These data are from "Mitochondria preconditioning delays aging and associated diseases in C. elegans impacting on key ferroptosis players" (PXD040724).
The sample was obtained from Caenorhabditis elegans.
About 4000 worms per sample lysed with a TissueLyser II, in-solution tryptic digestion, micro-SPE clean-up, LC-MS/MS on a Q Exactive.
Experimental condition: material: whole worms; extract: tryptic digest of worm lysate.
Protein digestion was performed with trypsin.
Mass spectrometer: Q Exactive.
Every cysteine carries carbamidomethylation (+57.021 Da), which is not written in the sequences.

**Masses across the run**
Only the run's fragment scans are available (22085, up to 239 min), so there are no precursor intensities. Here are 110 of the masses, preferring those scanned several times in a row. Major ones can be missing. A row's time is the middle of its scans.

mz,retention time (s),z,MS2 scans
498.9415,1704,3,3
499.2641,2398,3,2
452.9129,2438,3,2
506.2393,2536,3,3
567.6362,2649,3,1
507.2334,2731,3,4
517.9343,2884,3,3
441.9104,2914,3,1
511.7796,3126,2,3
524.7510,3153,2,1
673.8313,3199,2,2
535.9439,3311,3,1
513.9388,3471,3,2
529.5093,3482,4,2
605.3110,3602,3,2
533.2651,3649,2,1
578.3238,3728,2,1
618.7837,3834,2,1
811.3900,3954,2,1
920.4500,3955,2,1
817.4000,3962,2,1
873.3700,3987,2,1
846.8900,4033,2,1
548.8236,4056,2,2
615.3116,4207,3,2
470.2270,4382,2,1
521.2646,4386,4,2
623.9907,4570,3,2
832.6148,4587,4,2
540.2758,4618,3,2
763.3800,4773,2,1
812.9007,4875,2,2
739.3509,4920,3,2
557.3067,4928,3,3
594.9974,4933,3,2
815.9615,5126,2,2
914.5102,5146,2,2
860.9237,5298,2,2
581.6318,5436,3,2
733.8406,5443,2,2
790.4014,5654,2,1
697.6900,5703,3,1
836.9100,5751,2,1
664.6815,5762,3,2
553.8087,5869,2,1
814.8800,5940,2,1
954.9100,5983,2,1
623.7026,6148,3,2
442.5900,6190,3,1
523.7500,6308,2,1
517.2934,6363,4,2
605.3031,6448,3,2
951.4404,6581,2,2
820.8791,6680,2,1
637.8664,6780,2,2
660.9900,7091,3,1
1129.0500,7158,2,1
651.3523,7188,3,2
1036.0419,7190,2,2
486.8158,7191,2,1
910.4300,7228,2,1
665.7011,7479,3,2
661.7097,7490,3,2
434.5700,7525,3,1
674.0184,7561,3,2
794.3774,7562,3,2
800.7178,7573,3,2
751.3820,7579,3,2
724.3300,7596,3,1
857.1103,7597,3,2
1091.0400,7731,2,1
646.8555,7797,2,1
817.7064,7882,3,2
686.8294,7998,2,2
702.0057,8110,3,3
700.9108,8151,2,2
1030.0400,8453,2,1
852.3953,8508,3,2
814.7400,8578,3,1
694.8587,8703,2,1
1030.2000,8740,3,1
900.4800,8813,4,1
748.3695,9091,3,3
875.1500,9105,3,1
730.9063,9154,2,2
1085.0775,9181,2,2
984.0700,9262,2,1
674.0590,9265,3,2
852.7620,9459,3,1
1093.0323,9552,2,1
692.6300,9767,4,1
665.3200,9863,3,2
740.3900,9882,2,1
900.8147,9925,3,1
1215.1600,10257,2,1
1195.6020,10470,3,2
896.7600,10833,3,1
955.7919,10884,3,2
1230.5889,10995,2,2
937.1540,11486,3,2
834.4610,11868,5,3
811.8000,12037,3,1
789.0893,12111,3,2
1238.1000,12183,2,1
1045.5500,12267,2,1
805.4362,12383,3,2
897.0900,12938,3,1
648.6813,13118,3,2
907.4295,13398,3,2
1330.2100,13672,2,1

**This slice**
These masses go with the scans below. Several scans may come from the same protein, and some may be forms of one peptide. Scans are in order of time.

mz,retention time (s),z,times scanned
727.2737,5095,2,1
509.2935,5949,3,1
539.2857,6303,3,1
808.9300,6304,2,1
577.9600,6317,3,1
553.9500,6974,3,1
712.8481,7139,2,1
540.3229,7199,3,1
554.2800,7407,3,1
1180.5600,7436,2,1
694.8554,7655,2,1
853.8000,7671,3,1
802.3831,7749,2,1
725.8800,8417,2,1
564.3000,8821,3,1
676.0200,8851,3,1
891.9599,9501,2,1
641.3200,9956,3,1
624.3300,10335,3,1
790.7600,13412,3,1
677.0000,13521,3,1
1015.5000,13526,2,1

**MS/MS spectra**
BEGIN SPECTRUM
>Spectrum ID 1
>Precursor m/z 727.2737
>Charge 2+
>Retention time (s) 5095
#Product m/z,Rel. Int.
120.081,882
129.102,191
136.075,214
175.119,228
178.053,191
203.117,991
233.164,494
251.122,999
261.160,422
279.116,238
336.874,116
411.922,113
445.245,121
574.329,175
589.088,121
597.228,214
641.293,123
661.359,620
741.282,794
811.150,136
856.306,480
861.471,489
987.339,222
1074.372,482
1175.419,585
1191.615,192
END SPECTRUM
Fragment annotation:
175.119 y1
597.228 y4
741.282 y6
856.306 y7
987.339 y8
1074.372 y9
1175.419 y10
279.116 b2
251.122 a2
120.081 immonium F
Match: FMTSMDGSMMCR
Assignment confidence: very strong
Other contenders: none
Source protein: ANK_REP_REGION domain-containing protein (CELE_T07C4.3, A0A8S4SL88)

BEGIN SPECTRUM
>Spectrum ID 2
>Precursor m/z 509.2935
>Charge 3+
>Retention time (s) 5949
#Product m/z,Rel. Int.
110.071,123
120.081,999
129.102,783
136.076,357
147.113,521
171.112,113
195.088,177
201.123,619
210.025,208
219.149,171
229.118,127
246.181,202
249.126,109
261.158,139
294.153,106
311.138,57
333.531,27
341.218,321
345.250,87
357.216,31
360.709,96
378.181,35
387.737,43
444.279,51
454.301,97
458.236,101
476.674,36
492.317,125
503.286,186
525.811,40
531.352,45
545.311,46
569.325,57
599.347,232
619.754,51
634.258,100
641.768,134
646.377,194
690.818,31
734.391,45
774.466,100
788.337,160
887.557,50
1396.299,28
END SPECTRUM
Fragment annotation:
147.113 y1
246.181 y2
531.352 y5
646.377 y6
774.466 y7
387.737 y7^2
887.557 y8
444.279 y8^2
525.811 y9^2
599.347 y10^2
129.102 y1-H2O
458.236 b4-H2O
734.391 b6-H2O
503.286 prec-H2O^3
201.123 TV internal
311.138 FY internal
357.216 LKD internal
120.081 immonium F
136.076 immonium Y
Match: QTVFYLKDALTVK
Assignment confidence: very strong
Other contenders: none
Source protein: Protein arginine N-methyltransferase 1 (prmt-1, Q9U2X0)

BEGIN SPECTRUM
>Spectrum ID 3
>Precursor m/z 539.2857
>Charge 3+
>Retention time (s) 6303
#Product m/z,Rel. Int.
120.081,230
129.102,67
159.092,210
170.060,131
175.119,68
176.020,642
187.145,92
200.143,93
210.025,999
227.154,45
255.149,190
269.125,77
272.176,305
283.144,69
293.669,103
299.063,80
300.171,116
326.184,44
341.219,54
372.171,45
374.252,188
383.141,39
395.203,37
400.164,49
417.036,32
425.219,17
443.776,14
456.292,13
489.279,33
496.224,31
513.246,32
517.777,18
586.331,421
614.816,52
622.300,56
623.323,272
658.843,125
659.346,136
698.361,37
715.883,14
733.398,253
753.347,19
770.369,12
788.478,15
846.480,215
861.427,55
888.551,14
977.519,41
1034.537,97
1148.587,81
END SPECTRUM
Fragment annotation:
175.119 y1
374.252 y3
489.279 y4
586.331 y5
293.669 y5^2
733.398 y6
846.480 y7
977.519 y8
1034.537 y9
517.777 y9^2
1148.587 y10
623.323 y11^2
658.843 y12^2
300.171 b2
770.369 b7
614.816 y11-NH3^2
622.300 b6-NH3
272.176 a2
269.125 PNG internal
400.164 PNGM internal
513.246 PNGML internal
120.081 immonium F
159.092 immonium W
659.346 y12^2 isotope
Match: WLAPNGMLFPDKAR
Assignment confidence: very strong
Other contenders: none
Source protein: Protein arginine N-methyltransferase 1 (prmt-1, Q9U2X0)

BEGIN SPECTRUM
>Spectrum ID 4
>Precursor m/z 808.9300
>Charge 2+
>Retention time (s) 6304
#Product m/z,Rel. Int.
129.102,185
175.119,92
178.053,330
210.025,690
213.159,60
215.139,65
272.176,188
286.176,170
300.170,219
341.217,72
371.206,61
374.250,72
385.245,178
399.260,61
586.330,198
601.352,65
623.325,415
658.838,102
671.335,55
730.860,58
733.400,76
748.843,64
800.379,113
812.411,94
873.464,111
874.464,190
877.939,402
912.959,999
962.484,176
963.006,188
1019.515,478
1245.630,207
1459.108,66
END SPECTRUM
Fragment annotation:
175.119 y1
374.250 y3
586.330 y5
733.400 y6
1245.630 y11
623.325 y11^2
658.838 y12^2
300.170 b2
371.206 b3
272.176 a2
Match: WLAPNGMLFPDKAR via the M+1 peak
Assignment confidence: strong
Other contenders: none
Source protein: Protein arginine N-methyltransferase 1 (prmt-1, Q9U2X0)

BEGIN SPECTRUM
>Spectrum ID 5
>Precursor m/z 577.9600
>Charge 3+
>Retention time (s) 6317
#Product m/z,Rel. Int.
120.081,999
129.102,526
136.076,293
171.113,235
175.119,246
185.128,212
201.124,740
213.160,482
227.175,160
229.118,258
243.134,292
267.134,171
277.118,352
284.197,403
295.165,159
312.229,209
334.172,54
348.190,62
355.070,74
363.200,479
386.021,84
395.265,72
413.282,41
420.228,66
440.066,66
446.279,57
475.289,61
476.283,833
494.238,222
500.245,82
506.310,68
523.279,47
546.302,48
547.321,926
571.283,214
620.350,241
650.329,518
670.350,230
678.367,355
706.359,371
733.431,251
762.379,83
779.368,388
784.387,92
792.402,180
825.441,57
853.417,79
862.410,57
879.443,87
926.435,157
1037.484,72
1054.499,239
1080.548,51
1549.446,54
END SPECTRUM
Fragment annotation:
175.119 y1
363.200 y3
476.283 y4
547.321 y5
678.367 y6
792.402 y7
879.443 y8
446.279 b4
706.359 b6
853.417 b7
1054.499 b9
779.368 b14^2
862.410 y8-NH3
1037.484 b9-NH3
185.128 AL internal
277.118 EF internal
120.081 immonium F
Match: KVFAMEFSNMALTSR
Assignment confidence: very strong
Other contenders: none
Source protein: Protein arginine N-methyltransferase 1 (prmt-1, Q9U2X0)

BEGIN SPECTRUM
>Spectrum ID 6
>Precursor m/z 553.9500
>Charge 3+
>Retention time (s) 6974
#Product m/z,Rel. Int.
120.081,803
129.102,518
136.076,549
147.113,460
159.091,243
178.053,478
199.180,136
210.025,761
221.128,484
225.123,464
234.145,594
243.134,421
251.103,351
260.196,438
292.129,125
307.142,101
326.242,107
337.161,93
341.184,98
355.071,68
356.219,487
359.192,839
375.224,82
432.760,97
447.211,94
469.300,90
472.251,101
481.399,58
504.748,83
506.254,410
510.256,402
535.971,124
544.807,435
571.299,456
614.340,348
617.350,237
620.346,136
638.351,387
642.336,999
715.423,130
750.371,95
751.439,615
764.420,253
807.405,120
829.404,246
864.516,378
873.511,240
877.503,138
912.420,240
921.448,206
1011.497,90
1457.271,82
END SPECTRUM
Fragment annotation:
147.113 y1
359.192 y3
807.405 y7
921.448 y8
571.299 b4
642.336 b5
129.102 y1-H2O
341.184 y3-H2O
614.340 a5
120.081 immonium F
159.091 immonium W
Match: DRWLAPNGMLFPDK
Assignment confidence: very strong
Other contenders: none
Source protein: Protein arginine N-methyltransferase 1 (prmt-1, Q9U2X0)

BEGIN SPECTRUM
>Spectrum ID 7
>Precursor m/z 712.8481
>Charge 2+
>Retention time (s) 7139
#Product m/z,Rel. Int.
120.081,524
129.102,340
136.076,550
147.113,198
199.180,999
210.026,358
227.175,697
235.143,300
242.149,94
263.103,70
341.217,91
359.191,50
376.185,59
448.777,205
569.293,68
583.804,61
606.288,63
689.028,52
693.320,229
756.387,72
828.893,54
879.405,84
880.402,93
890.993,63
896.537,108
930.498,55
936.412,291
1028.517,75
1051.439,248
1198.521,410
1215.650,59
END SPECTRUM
Fragment annotation:
147.113 y1
606.288 y5
693.320 y6
879.405 y7
936.412 y8
1051.439 y9
1198.521 y10
227.175 b2
129.102 y1-H2O
199.180 a2
263.103 FD internal
376.185 LFD internal
120.081 immonium F
880.402 y7 isotope
Match: ILFDGWSAQEMK
Assignment confidence: very strong
Other contenders: none
Source protein: GH18 domain-containing protein (chil-10, Q18607)

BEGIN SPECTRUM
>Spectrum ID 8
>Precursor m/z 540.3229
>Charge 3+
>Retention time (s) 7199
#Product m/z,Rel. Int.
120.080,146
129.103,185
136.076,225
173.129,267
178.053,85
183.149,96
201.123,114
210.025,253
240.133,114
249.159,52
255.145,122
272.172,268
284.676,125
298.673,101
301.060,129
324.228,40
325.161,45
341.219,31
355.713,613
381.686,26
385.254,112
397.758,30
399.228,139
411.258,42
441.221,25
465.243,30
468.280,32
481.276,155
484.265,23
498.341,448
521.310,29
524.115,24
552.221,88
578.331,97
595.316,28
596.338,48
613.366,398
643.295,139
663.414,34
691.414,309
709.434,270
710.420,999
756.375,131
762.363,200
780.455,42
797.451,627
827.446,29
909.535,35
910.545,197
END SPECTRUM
Fragment annotation:
272.172 y2
385.254 y3
498.341 y4
613.366 y5
710.420 y6
355.713 y6^2
797.451 y7
399.228 y7^2
910.545 y8
596.338 b6
298.673 b6^2
709.434 b7
909.535 b9
255.145 y2-NH3
240.133 b2-H2O
481.276 b5-H2O
578.331 b6-H2O
691.414 b7-H2O
173.129 IS-CO internal
201.123 IS internal
324.228 LPL internal
411.258 PLIS internal
Match: EKAGLPLISPDLIPR
Assignment confidence: very strong
Other contenders: none
Source protein: NADH dehydrogenase [ubiquinone] 1 beta subcomplex subunit 11, mitochondrial (ndub-11, O44509)

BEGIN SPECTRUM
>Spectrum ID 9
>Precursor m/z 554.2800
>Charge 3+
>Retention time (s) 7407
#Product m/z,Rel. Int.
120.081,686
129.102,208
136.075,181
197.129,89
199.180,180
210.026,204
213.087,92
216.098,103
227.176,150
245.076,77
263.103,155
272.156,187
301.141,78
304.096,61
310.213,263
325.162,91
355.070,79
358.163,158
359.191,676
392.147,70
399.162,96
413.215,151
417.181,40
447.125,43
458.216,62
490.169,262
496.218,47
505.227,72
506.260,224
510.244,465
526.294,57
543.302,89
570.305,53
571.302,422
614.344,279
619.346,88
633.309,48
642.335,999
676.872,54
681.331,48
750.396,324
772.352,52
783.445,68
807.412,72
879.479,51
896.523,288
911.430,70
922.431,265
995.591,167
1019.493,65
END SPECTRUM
Relative to scan 6, this peptide measures about 0.99 Da heavier. The peaks in common include that scan's b4, b5, y3 and y7. Moved by the same mass: that scan's y8 to 922.431.
Fragment annotation:
359.191 y3
506.260 y4
619.346 y5
750.396 y6
807.412 y7
922.431 y8
1019.493 y9
510.244 y9^2
458.216 b3
571.302 b4
642.335 b5
911.430 b8
129.102 y1-H2O
543.302 a4
614.344 a5
213.087 PN[Deamidated] internal
304.096 N[Deamidated]GM internal
417.181 N[Deamidated]GML internal
120.081 immonium F
Match: DRWLAPN[Deamidated]GMLFPDK
Assignment confidence: very strong
Other contenders: none
Source protein: Protein arginine N-methyltransferase 1 (prmt-1, Q9U2X0)

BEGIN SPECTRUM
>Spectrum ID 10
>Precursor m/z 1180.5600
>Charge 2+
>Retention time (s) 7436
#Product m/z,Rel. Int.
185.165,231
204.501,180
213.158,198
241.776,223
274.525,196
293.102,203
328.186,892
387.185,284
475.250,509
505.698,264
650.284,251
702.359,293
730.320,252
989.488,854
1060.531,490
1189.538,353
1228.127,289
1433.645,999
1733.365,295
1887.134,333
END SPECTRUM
Fragment annotation: no ion series assigned
Match: no confident match

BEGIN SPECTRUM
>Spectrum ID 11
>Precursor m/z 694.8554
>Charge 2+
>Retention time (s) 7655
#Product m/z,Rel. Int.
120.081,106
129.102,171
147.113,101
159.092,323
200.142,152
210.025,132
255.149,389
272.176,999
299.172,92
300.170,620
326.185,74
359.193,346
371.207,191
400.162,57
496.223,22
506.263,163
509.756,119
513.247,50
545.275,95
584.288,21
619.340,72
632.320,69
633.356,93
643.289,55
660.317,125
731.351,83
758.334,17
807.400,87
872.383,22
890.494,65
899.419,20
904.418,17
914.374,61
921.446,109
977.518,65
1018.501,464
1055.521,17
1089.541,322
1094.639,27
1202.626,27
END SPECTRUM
Against scan 3, the neutral mass is about 227.14 Da lighter. The peaks in common include that scan's b2. Shifted by that mass: that scan's y3 to 147.113 (y1 here), y5 to 359.193 (y3 here), y6 to 506.263 (y4 here), y7 to 619.340 (y5 here), y9 to 807.400 (y7 here).
Fragment annotation:
147.113 y1
359.193 y3
506.263 y4
619.340 y5
807.400 y7
921.446 y8
1018.501 y9
509.756 y9^2
1089.541 y10
545.275 y10^2
1202.626 y11
300.170 b2
371.207 b3
129.102 y1-H2O
904.418 y8-NH3
272.176 a2
400.162 PNGM internal
513.247 PNGML internal
660.317 PNGMLF internal
120.081 immonium F
159.092 immonium W
Match: WLAPNGMLFPDK
Assignment confidence: very strong
Other contenders: none
Source protein: Protein arginine N-methyltransferase 1 (prmt-1, Q9U2X0)

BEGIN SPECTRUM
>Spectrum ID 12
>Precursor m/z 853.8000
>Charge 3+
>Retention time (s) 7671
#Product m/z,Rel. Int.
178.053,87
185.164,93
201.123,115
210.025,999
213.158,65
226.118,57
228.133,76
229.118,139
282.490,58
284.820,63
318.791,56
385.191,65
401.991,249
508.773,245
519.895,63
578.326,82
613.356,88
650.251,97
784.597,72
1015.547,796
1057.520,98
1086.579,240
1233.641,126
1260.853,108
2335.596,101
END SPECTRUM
Fragment annotation: no ion series assigned
Match: no reliable match

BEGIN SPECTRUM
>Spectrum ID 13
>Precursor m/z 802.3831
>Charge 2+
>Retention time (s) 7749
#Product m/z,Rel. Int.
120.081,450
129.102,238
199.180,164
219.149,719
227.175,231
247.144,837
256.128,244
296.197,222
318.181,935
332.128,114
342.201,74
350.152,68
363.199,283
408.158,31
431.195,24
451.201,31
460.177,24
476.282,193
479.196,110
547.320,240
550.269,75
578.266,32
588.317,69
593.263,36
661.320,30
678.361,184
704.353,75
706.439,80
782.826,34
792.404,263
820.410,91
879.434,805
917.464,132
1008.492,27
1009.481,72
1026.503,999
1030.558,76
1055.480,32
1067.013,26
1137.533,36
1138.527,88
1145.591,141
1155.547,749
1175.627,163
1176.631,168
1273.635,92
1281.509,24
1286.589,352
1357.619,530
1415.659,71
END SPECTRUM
Compared with scan 5, this peptide measures about 128.11 Da lighter. Shared peaks include that scan's y3, y4, y5, y6, y7 and y8. Shifted by that mass: scan 5's b4 to 318.181 (b3 here), b6 to 578.266 (b5 here).
Fragment annotation:
363.199 y3
476.282 y4
547.320 y5
678.361 y6
792.404 y7
879.434 y8
1026.503 y9
1155.547 y10
1286.589 y11
1357.619 y12
247.144 b2
318.181 b3
578.266 b5
1008.492 y9-H2O
1009.481 y9-NH3
1137.533 y10-H2O
1138.527 y10-NH3
219.149 a2
550.269 a5
332.128 AME internal
350.152 FAM internal
408.158 MEF internal
479.196 FAME internal
120.081 immonium F
Match: VFAMEFSNMALTSR
Assignment confidence: very strong
Other contenders: none
Source protein: Protein arginine N-methyltransferase 1 (prmt-1, Q9U2X0)

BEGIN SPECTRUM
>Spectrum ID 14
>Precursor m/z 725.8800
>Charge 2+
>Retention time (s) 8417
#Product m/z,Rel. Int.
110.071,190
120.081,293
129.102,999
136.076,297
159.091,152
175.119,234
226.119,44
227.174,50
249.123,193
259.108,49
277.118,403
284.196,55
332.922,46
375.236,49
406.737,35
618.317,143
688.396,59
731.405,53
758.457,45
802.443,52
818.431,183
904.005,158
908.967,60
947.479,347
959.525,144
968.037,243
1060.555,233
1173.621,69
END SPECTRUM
Fragment annotation:
175.119 y1
375.236 y3
618.317 y5
731.405 y6
818.431 y7
947.479 y8
1060.555 y9
277.118 b2
259.108 b2-H2O
249.123 a2
227.174 II internal
120.081 immonium F
Match: EFIIESIQDLSR via the M+1 peak
Assignment confidence: very strong
Other contenders: none
Source protein: GH18 domain-containing protein (chil-10, Q18607)

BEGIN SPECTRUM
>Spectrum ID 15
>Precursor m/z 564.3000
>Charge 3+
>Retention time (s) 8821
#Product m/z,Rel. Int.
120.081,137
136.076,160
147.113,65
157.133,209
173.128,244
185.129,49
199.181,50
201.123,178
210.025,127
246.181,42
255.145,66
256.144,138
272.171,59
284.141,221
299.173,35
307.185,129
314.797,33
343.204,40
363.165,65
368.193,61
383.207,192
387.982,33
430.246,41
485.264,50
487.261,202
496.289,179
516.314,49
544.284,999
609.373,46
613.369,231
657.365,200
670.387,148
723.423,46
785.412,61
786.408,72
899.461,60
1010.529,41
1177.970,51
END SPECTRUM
Fragment annotation:
272.171 y2
343.204 y3
487.261 y5
544.284 y6
657.365 y7
786.408 y8
201.123 b2
255.145 y2-NH3
1010.529 y10-H2O
173.128 a2
299.173 AQV internal
363.165 YAQ internal
136.076 immonium Y
Match: SIYAQVLEEIGGSAPR via the M+1 peak
Assignment confidence: very strong
Other contenders: none
Source protein: ANK_REP_REGION domain-containing protein (CELE_T07C4.3, A0A8S4SL88)

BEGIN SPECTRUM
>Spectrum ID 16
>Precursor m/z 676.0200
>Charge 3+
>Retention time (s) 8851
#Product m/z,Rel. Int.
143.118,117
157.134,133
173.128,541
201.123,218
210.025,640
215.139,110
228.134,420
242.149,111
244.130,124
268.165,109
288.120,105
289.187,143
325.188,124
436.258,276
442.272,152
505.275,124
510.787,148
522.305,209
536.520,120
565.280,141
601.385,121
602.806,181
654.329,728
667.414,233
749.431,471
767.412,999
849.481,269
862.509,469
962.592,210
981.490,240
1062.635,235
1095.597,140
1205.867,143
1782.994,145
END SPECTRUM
Fragment annotation:
289.187 y3
436.258 y4
654.329 y6
767.412 y7
1095.597 y11
244.130 b2
442.272 b4
201.123 y2-NH3
510.787 y10-H2O^2
325.188 b3-H2O
Match: DKVVMDVGSGTGILSMFAAK
Assignment confidence: strong
Other contenders: none
Source protein: Protein arginine N-methyltransferase 1 (prmt-1, Q9U2X0)

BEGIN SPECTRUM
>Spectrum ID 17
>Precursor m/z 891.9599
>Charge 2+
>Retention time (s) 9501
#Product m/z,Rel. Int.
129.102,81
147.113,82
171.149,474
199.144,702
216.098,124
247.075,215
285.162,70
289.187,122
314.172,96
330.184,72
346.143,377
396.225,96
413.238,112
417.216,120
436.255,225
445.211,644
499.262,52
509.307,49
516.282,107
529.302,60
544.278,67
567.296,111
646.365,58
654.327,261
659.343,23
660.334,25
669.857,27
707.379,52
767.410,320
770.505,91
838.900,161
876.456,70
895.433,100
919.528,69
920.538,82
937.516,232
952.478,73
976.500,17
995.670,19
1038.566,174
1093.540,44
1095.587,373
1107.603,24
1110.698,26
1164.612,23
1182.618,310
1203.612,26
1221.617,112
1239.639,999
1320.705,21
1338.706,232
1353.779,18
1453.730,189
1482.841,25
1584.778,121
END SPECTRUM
Relative to scan 16, this peptide measures about 243.13 Da lighter. Shared peaks include scan 16's y3, y4, y6, y7 and y11. Shifted by that mass: scan 16's b4 to 199.144 (b2 here).
Fragment annotation:
147.113 y1
289.187 y3
436.255 y4
567.296 y5
654.327 y6
767.410 y7
937.516 y9
1038.566 y10
1095.587 y11
1182.618 y12
1239.639 y13
1338.706 y14
669.857 y14^2
1453.730 y15
1584.778 y16
199.144 b2
330.184 b3
445.211 b4
544.278 b5
129.102 y1-H2O
1164.612 y12-H2O
1221.617 y13-H2O
1320.705 y14-H2O
171.149 a2
417.216 a4
516.282 a5
216.098 GTG internal
247.075 MD internal
346.143 VMD internal
Match: VVMDVGSGTGILSMFAAK
Assignment confidence: very strong
Other contenders: none
Source protein: Protein arginine N-methyltransferase 1 (prmt-1, Q9U2X0)

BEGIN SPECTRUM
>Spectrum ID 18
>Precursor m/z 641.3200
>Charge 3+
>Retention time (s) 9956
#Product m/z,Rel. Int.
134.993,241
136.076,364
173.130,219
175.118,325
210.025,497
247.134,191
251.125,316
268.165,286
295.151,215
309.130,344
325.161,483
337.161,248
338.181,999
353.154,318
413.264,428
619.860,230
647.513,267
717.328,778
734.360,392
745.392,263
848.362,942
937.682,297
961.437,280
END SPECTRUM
Fragment annotation:
175.118 y1
338.181 y2
717.328 y5
848.362 y6
961.437 y7
734.360 b7
268.165 b3-H2O
136.076 immonium Y
Match: ITAVSDFVQIMTYDYR
Assignment confidence: strong
Other contenders: none
Source protein: GH18 domain-containing protein (chil-10, Q18607)

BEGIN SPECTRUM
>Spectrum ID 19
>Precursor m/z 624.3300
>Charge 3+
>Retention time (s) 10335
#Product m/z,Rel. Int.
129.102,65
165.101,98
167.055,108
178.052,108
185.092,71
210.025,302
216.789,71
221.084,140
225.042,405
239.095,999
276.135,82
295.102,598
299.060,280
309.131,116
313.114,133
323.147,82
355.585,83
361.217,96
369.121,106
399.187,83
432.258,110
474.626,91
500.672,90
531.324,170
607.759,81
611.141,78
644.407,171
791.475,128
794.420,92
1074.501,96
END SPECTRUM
Fragment annotation:
361.217 y3
432.258 y4
531.324 y5
644.407 y6
791.475 y7
276.135 b2
Match: FQPSVDGFTTFIVAVSR
Assignment confidence: strong
Other contenders: none
Source protein: ANK_REP_REGION domain-containing protein (CELE_T07C4.3, A0A8S4SL88)

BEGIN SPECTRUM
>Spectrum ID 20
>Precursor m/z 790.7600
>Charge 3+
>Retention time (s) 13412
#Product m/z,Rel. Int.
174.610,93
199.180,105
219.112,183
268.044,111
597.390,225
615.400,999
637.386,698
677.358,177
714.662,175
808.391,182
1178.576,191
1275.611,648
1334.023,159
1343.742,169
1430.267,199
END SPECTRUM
Fragment annotation:
677.358 y5
808.391 y6
1178.576 y9
1275.611 y10
219.112 b2
Match: AFLPVPLLLMPPCIMPYLER
Assignment confidence: strong
Other contenders: none
Source protein: Sideroflexin-5 (sfxn-5, Q5FC79)

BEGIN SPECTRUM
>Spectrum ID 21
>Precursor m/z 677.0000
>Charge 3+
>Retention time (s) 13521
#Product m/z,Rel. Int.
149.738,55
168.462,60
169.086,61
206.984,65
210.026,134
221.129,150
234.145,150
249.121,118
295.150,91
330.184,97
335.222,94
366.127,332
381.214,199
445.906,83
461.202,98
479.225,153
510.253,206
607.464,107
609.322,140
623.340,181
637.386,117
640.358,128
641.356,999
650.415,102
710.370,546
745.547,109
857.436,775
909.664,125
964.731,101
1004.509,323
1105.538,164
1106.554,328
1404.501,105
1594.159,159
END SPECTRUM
Fragment annotation:
234.145 y2
381.214 y3
510.253 y4
609.322 y5
710.370 y6
857.436 y7
1004.509 y8
1105.538 y9
366.127 b3
461.202 b4-H2O
221.129 TF-CO internal
249.121 TF internal
Match: SDYIQAFVTFFTVEFSK
Assignment confidence: very strong
Other contenders: none
Source protein: Protein arginine N-methyltransferase 1 (prmt-1, Q9U2X0)

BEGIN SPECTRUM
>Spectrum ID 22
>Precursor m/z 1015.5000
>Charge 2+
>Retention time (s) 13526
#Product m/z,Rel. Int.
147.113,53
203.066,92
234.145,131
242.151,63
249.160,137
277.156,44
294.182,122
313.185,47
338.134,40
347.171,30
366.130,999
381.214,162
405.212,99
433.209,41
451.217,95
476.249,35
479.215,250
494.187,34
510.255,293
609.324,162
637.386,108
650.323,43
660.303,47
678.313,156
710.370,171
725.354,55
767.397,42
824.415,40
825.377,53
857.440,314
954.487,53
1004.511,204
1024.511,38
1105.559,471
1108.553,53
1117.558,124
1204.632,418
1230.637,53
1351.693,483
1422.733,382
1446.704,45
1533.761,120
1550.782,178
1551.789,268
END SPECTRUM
Fragment annotation:
147.113 y1
234.145 y2
381.214 y3
510.255 y4
609.324 y5
710.370 y6
857.440 y7
1004.511 y8
1105.559 y9
1204.632 y10
1351.693 y11
1422.733 y12
1550.782 y13
203.066 b2
366.130 b3
479.215 b4
678.313 b6
825.377 b7
1533.761 y13-NH3
660.303 b6-H2O
338.134 a3
451.217 a4
242.151 IQ internal
249.160 YI-CO internal
277.156 YI internal
313.185 IQA internal
347.171 QAF internal
405.212 YIQ internal
476.249 YIQA internal
1551.789 y13 isotope
Match: SDYIQAFVTFFTVEFSK via the M+1 peak
Assignment confidence: very strong
Other contenders: none
Source protein: Protein arginine N-methyltransferase 1 (prmt-1, Q9U2X0)

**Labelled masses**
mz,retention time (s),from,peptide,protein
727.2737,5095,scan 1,FMTSMDGSMMCR,ANK_REP_REGION domain-containing protein (A0A8S4SL88)
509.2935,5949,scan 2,QTVFYLKDALTVK,prmt-1
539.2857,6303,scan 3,WLAPNGMLFPDKAR,prmt-1
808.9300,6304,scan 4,WLAPNGMLFPDKAR via the M+1 peak,prmt-1
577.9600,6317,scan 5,KVFAMEFSNMALTSR,prmt-1
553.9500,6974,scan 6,DRWLAPNGMLFPDK,prmt-1
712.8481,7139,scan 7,ILFDGWSAQEMK,chil-10
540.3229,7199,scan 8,EKAGLPLISPDLIPR,ndub-11
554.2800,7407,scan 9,DRWLAPN[Deamidated]GMLFPDK,prmt-1
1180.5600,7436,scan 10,unknown,-
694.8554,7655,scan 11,WLAPNGMLFPDK,prmt-1
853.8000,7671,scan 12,unknown,-
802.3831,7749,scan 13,VFAMEFSNMALTSR,prmt-1
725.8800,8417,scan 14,EFIIESIQDLSR via the M+1 peak,chil-10
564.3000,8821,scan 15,SIYAQVLEEIGGSAPR via the M+1 peak,ANK_REP_REGION domain-containing protein (A0A8S4SL88)
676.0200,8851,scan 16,DKVVMDVGSGTGILSMFAAK,prmt-1
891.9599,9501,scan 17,VVMDVGSGTGILSMFAAK,prmt-1
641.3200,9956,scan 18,ITAVSDFVQIMTYDYR,chil-10
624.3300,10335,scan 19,FQPSVDGFTTFIVAVSR,ANK_REP_REGION domain-containing protein (A0A8S4SL88)
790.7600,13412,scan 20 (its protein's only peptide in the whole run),AFLPVPLLLMPPCIMPYLER,sfxn-5 (rests on one peptide)
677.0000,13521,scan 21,SDYIQAFVTFFTVEFSK,prmt-1
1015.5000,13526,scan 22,SDYIQAFVTFFTVEFSK via the M+1 peak,prmt-1

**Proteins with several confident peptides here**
- Scans 1, 15 and 19: 3 peptides of ANK_REP_REGION domain-containing protein (CELE_T07C4.3, A0A8S4SL88). These scans cover residues 39-55, 108-119 and 362-377 of its 651 residues.
- Scans 2, 3, 4, 5, 6, 9, 11, 13, 16, 17, 21 and 22: 9 peptides of Protein arginine N-methyltransferase 1 (prmt-1, Q9U2X0). These scans cover residues 63-82, 87-101, 159-174, 255-271 and 291-303 of its 348 residues.
- Scans 7, 14 and 18: 3 peptides of GH18 domain-containing protein (chil-10, Q18607). These scans cover residues 134-145, 192-203 and 238-253 of its 371 residues.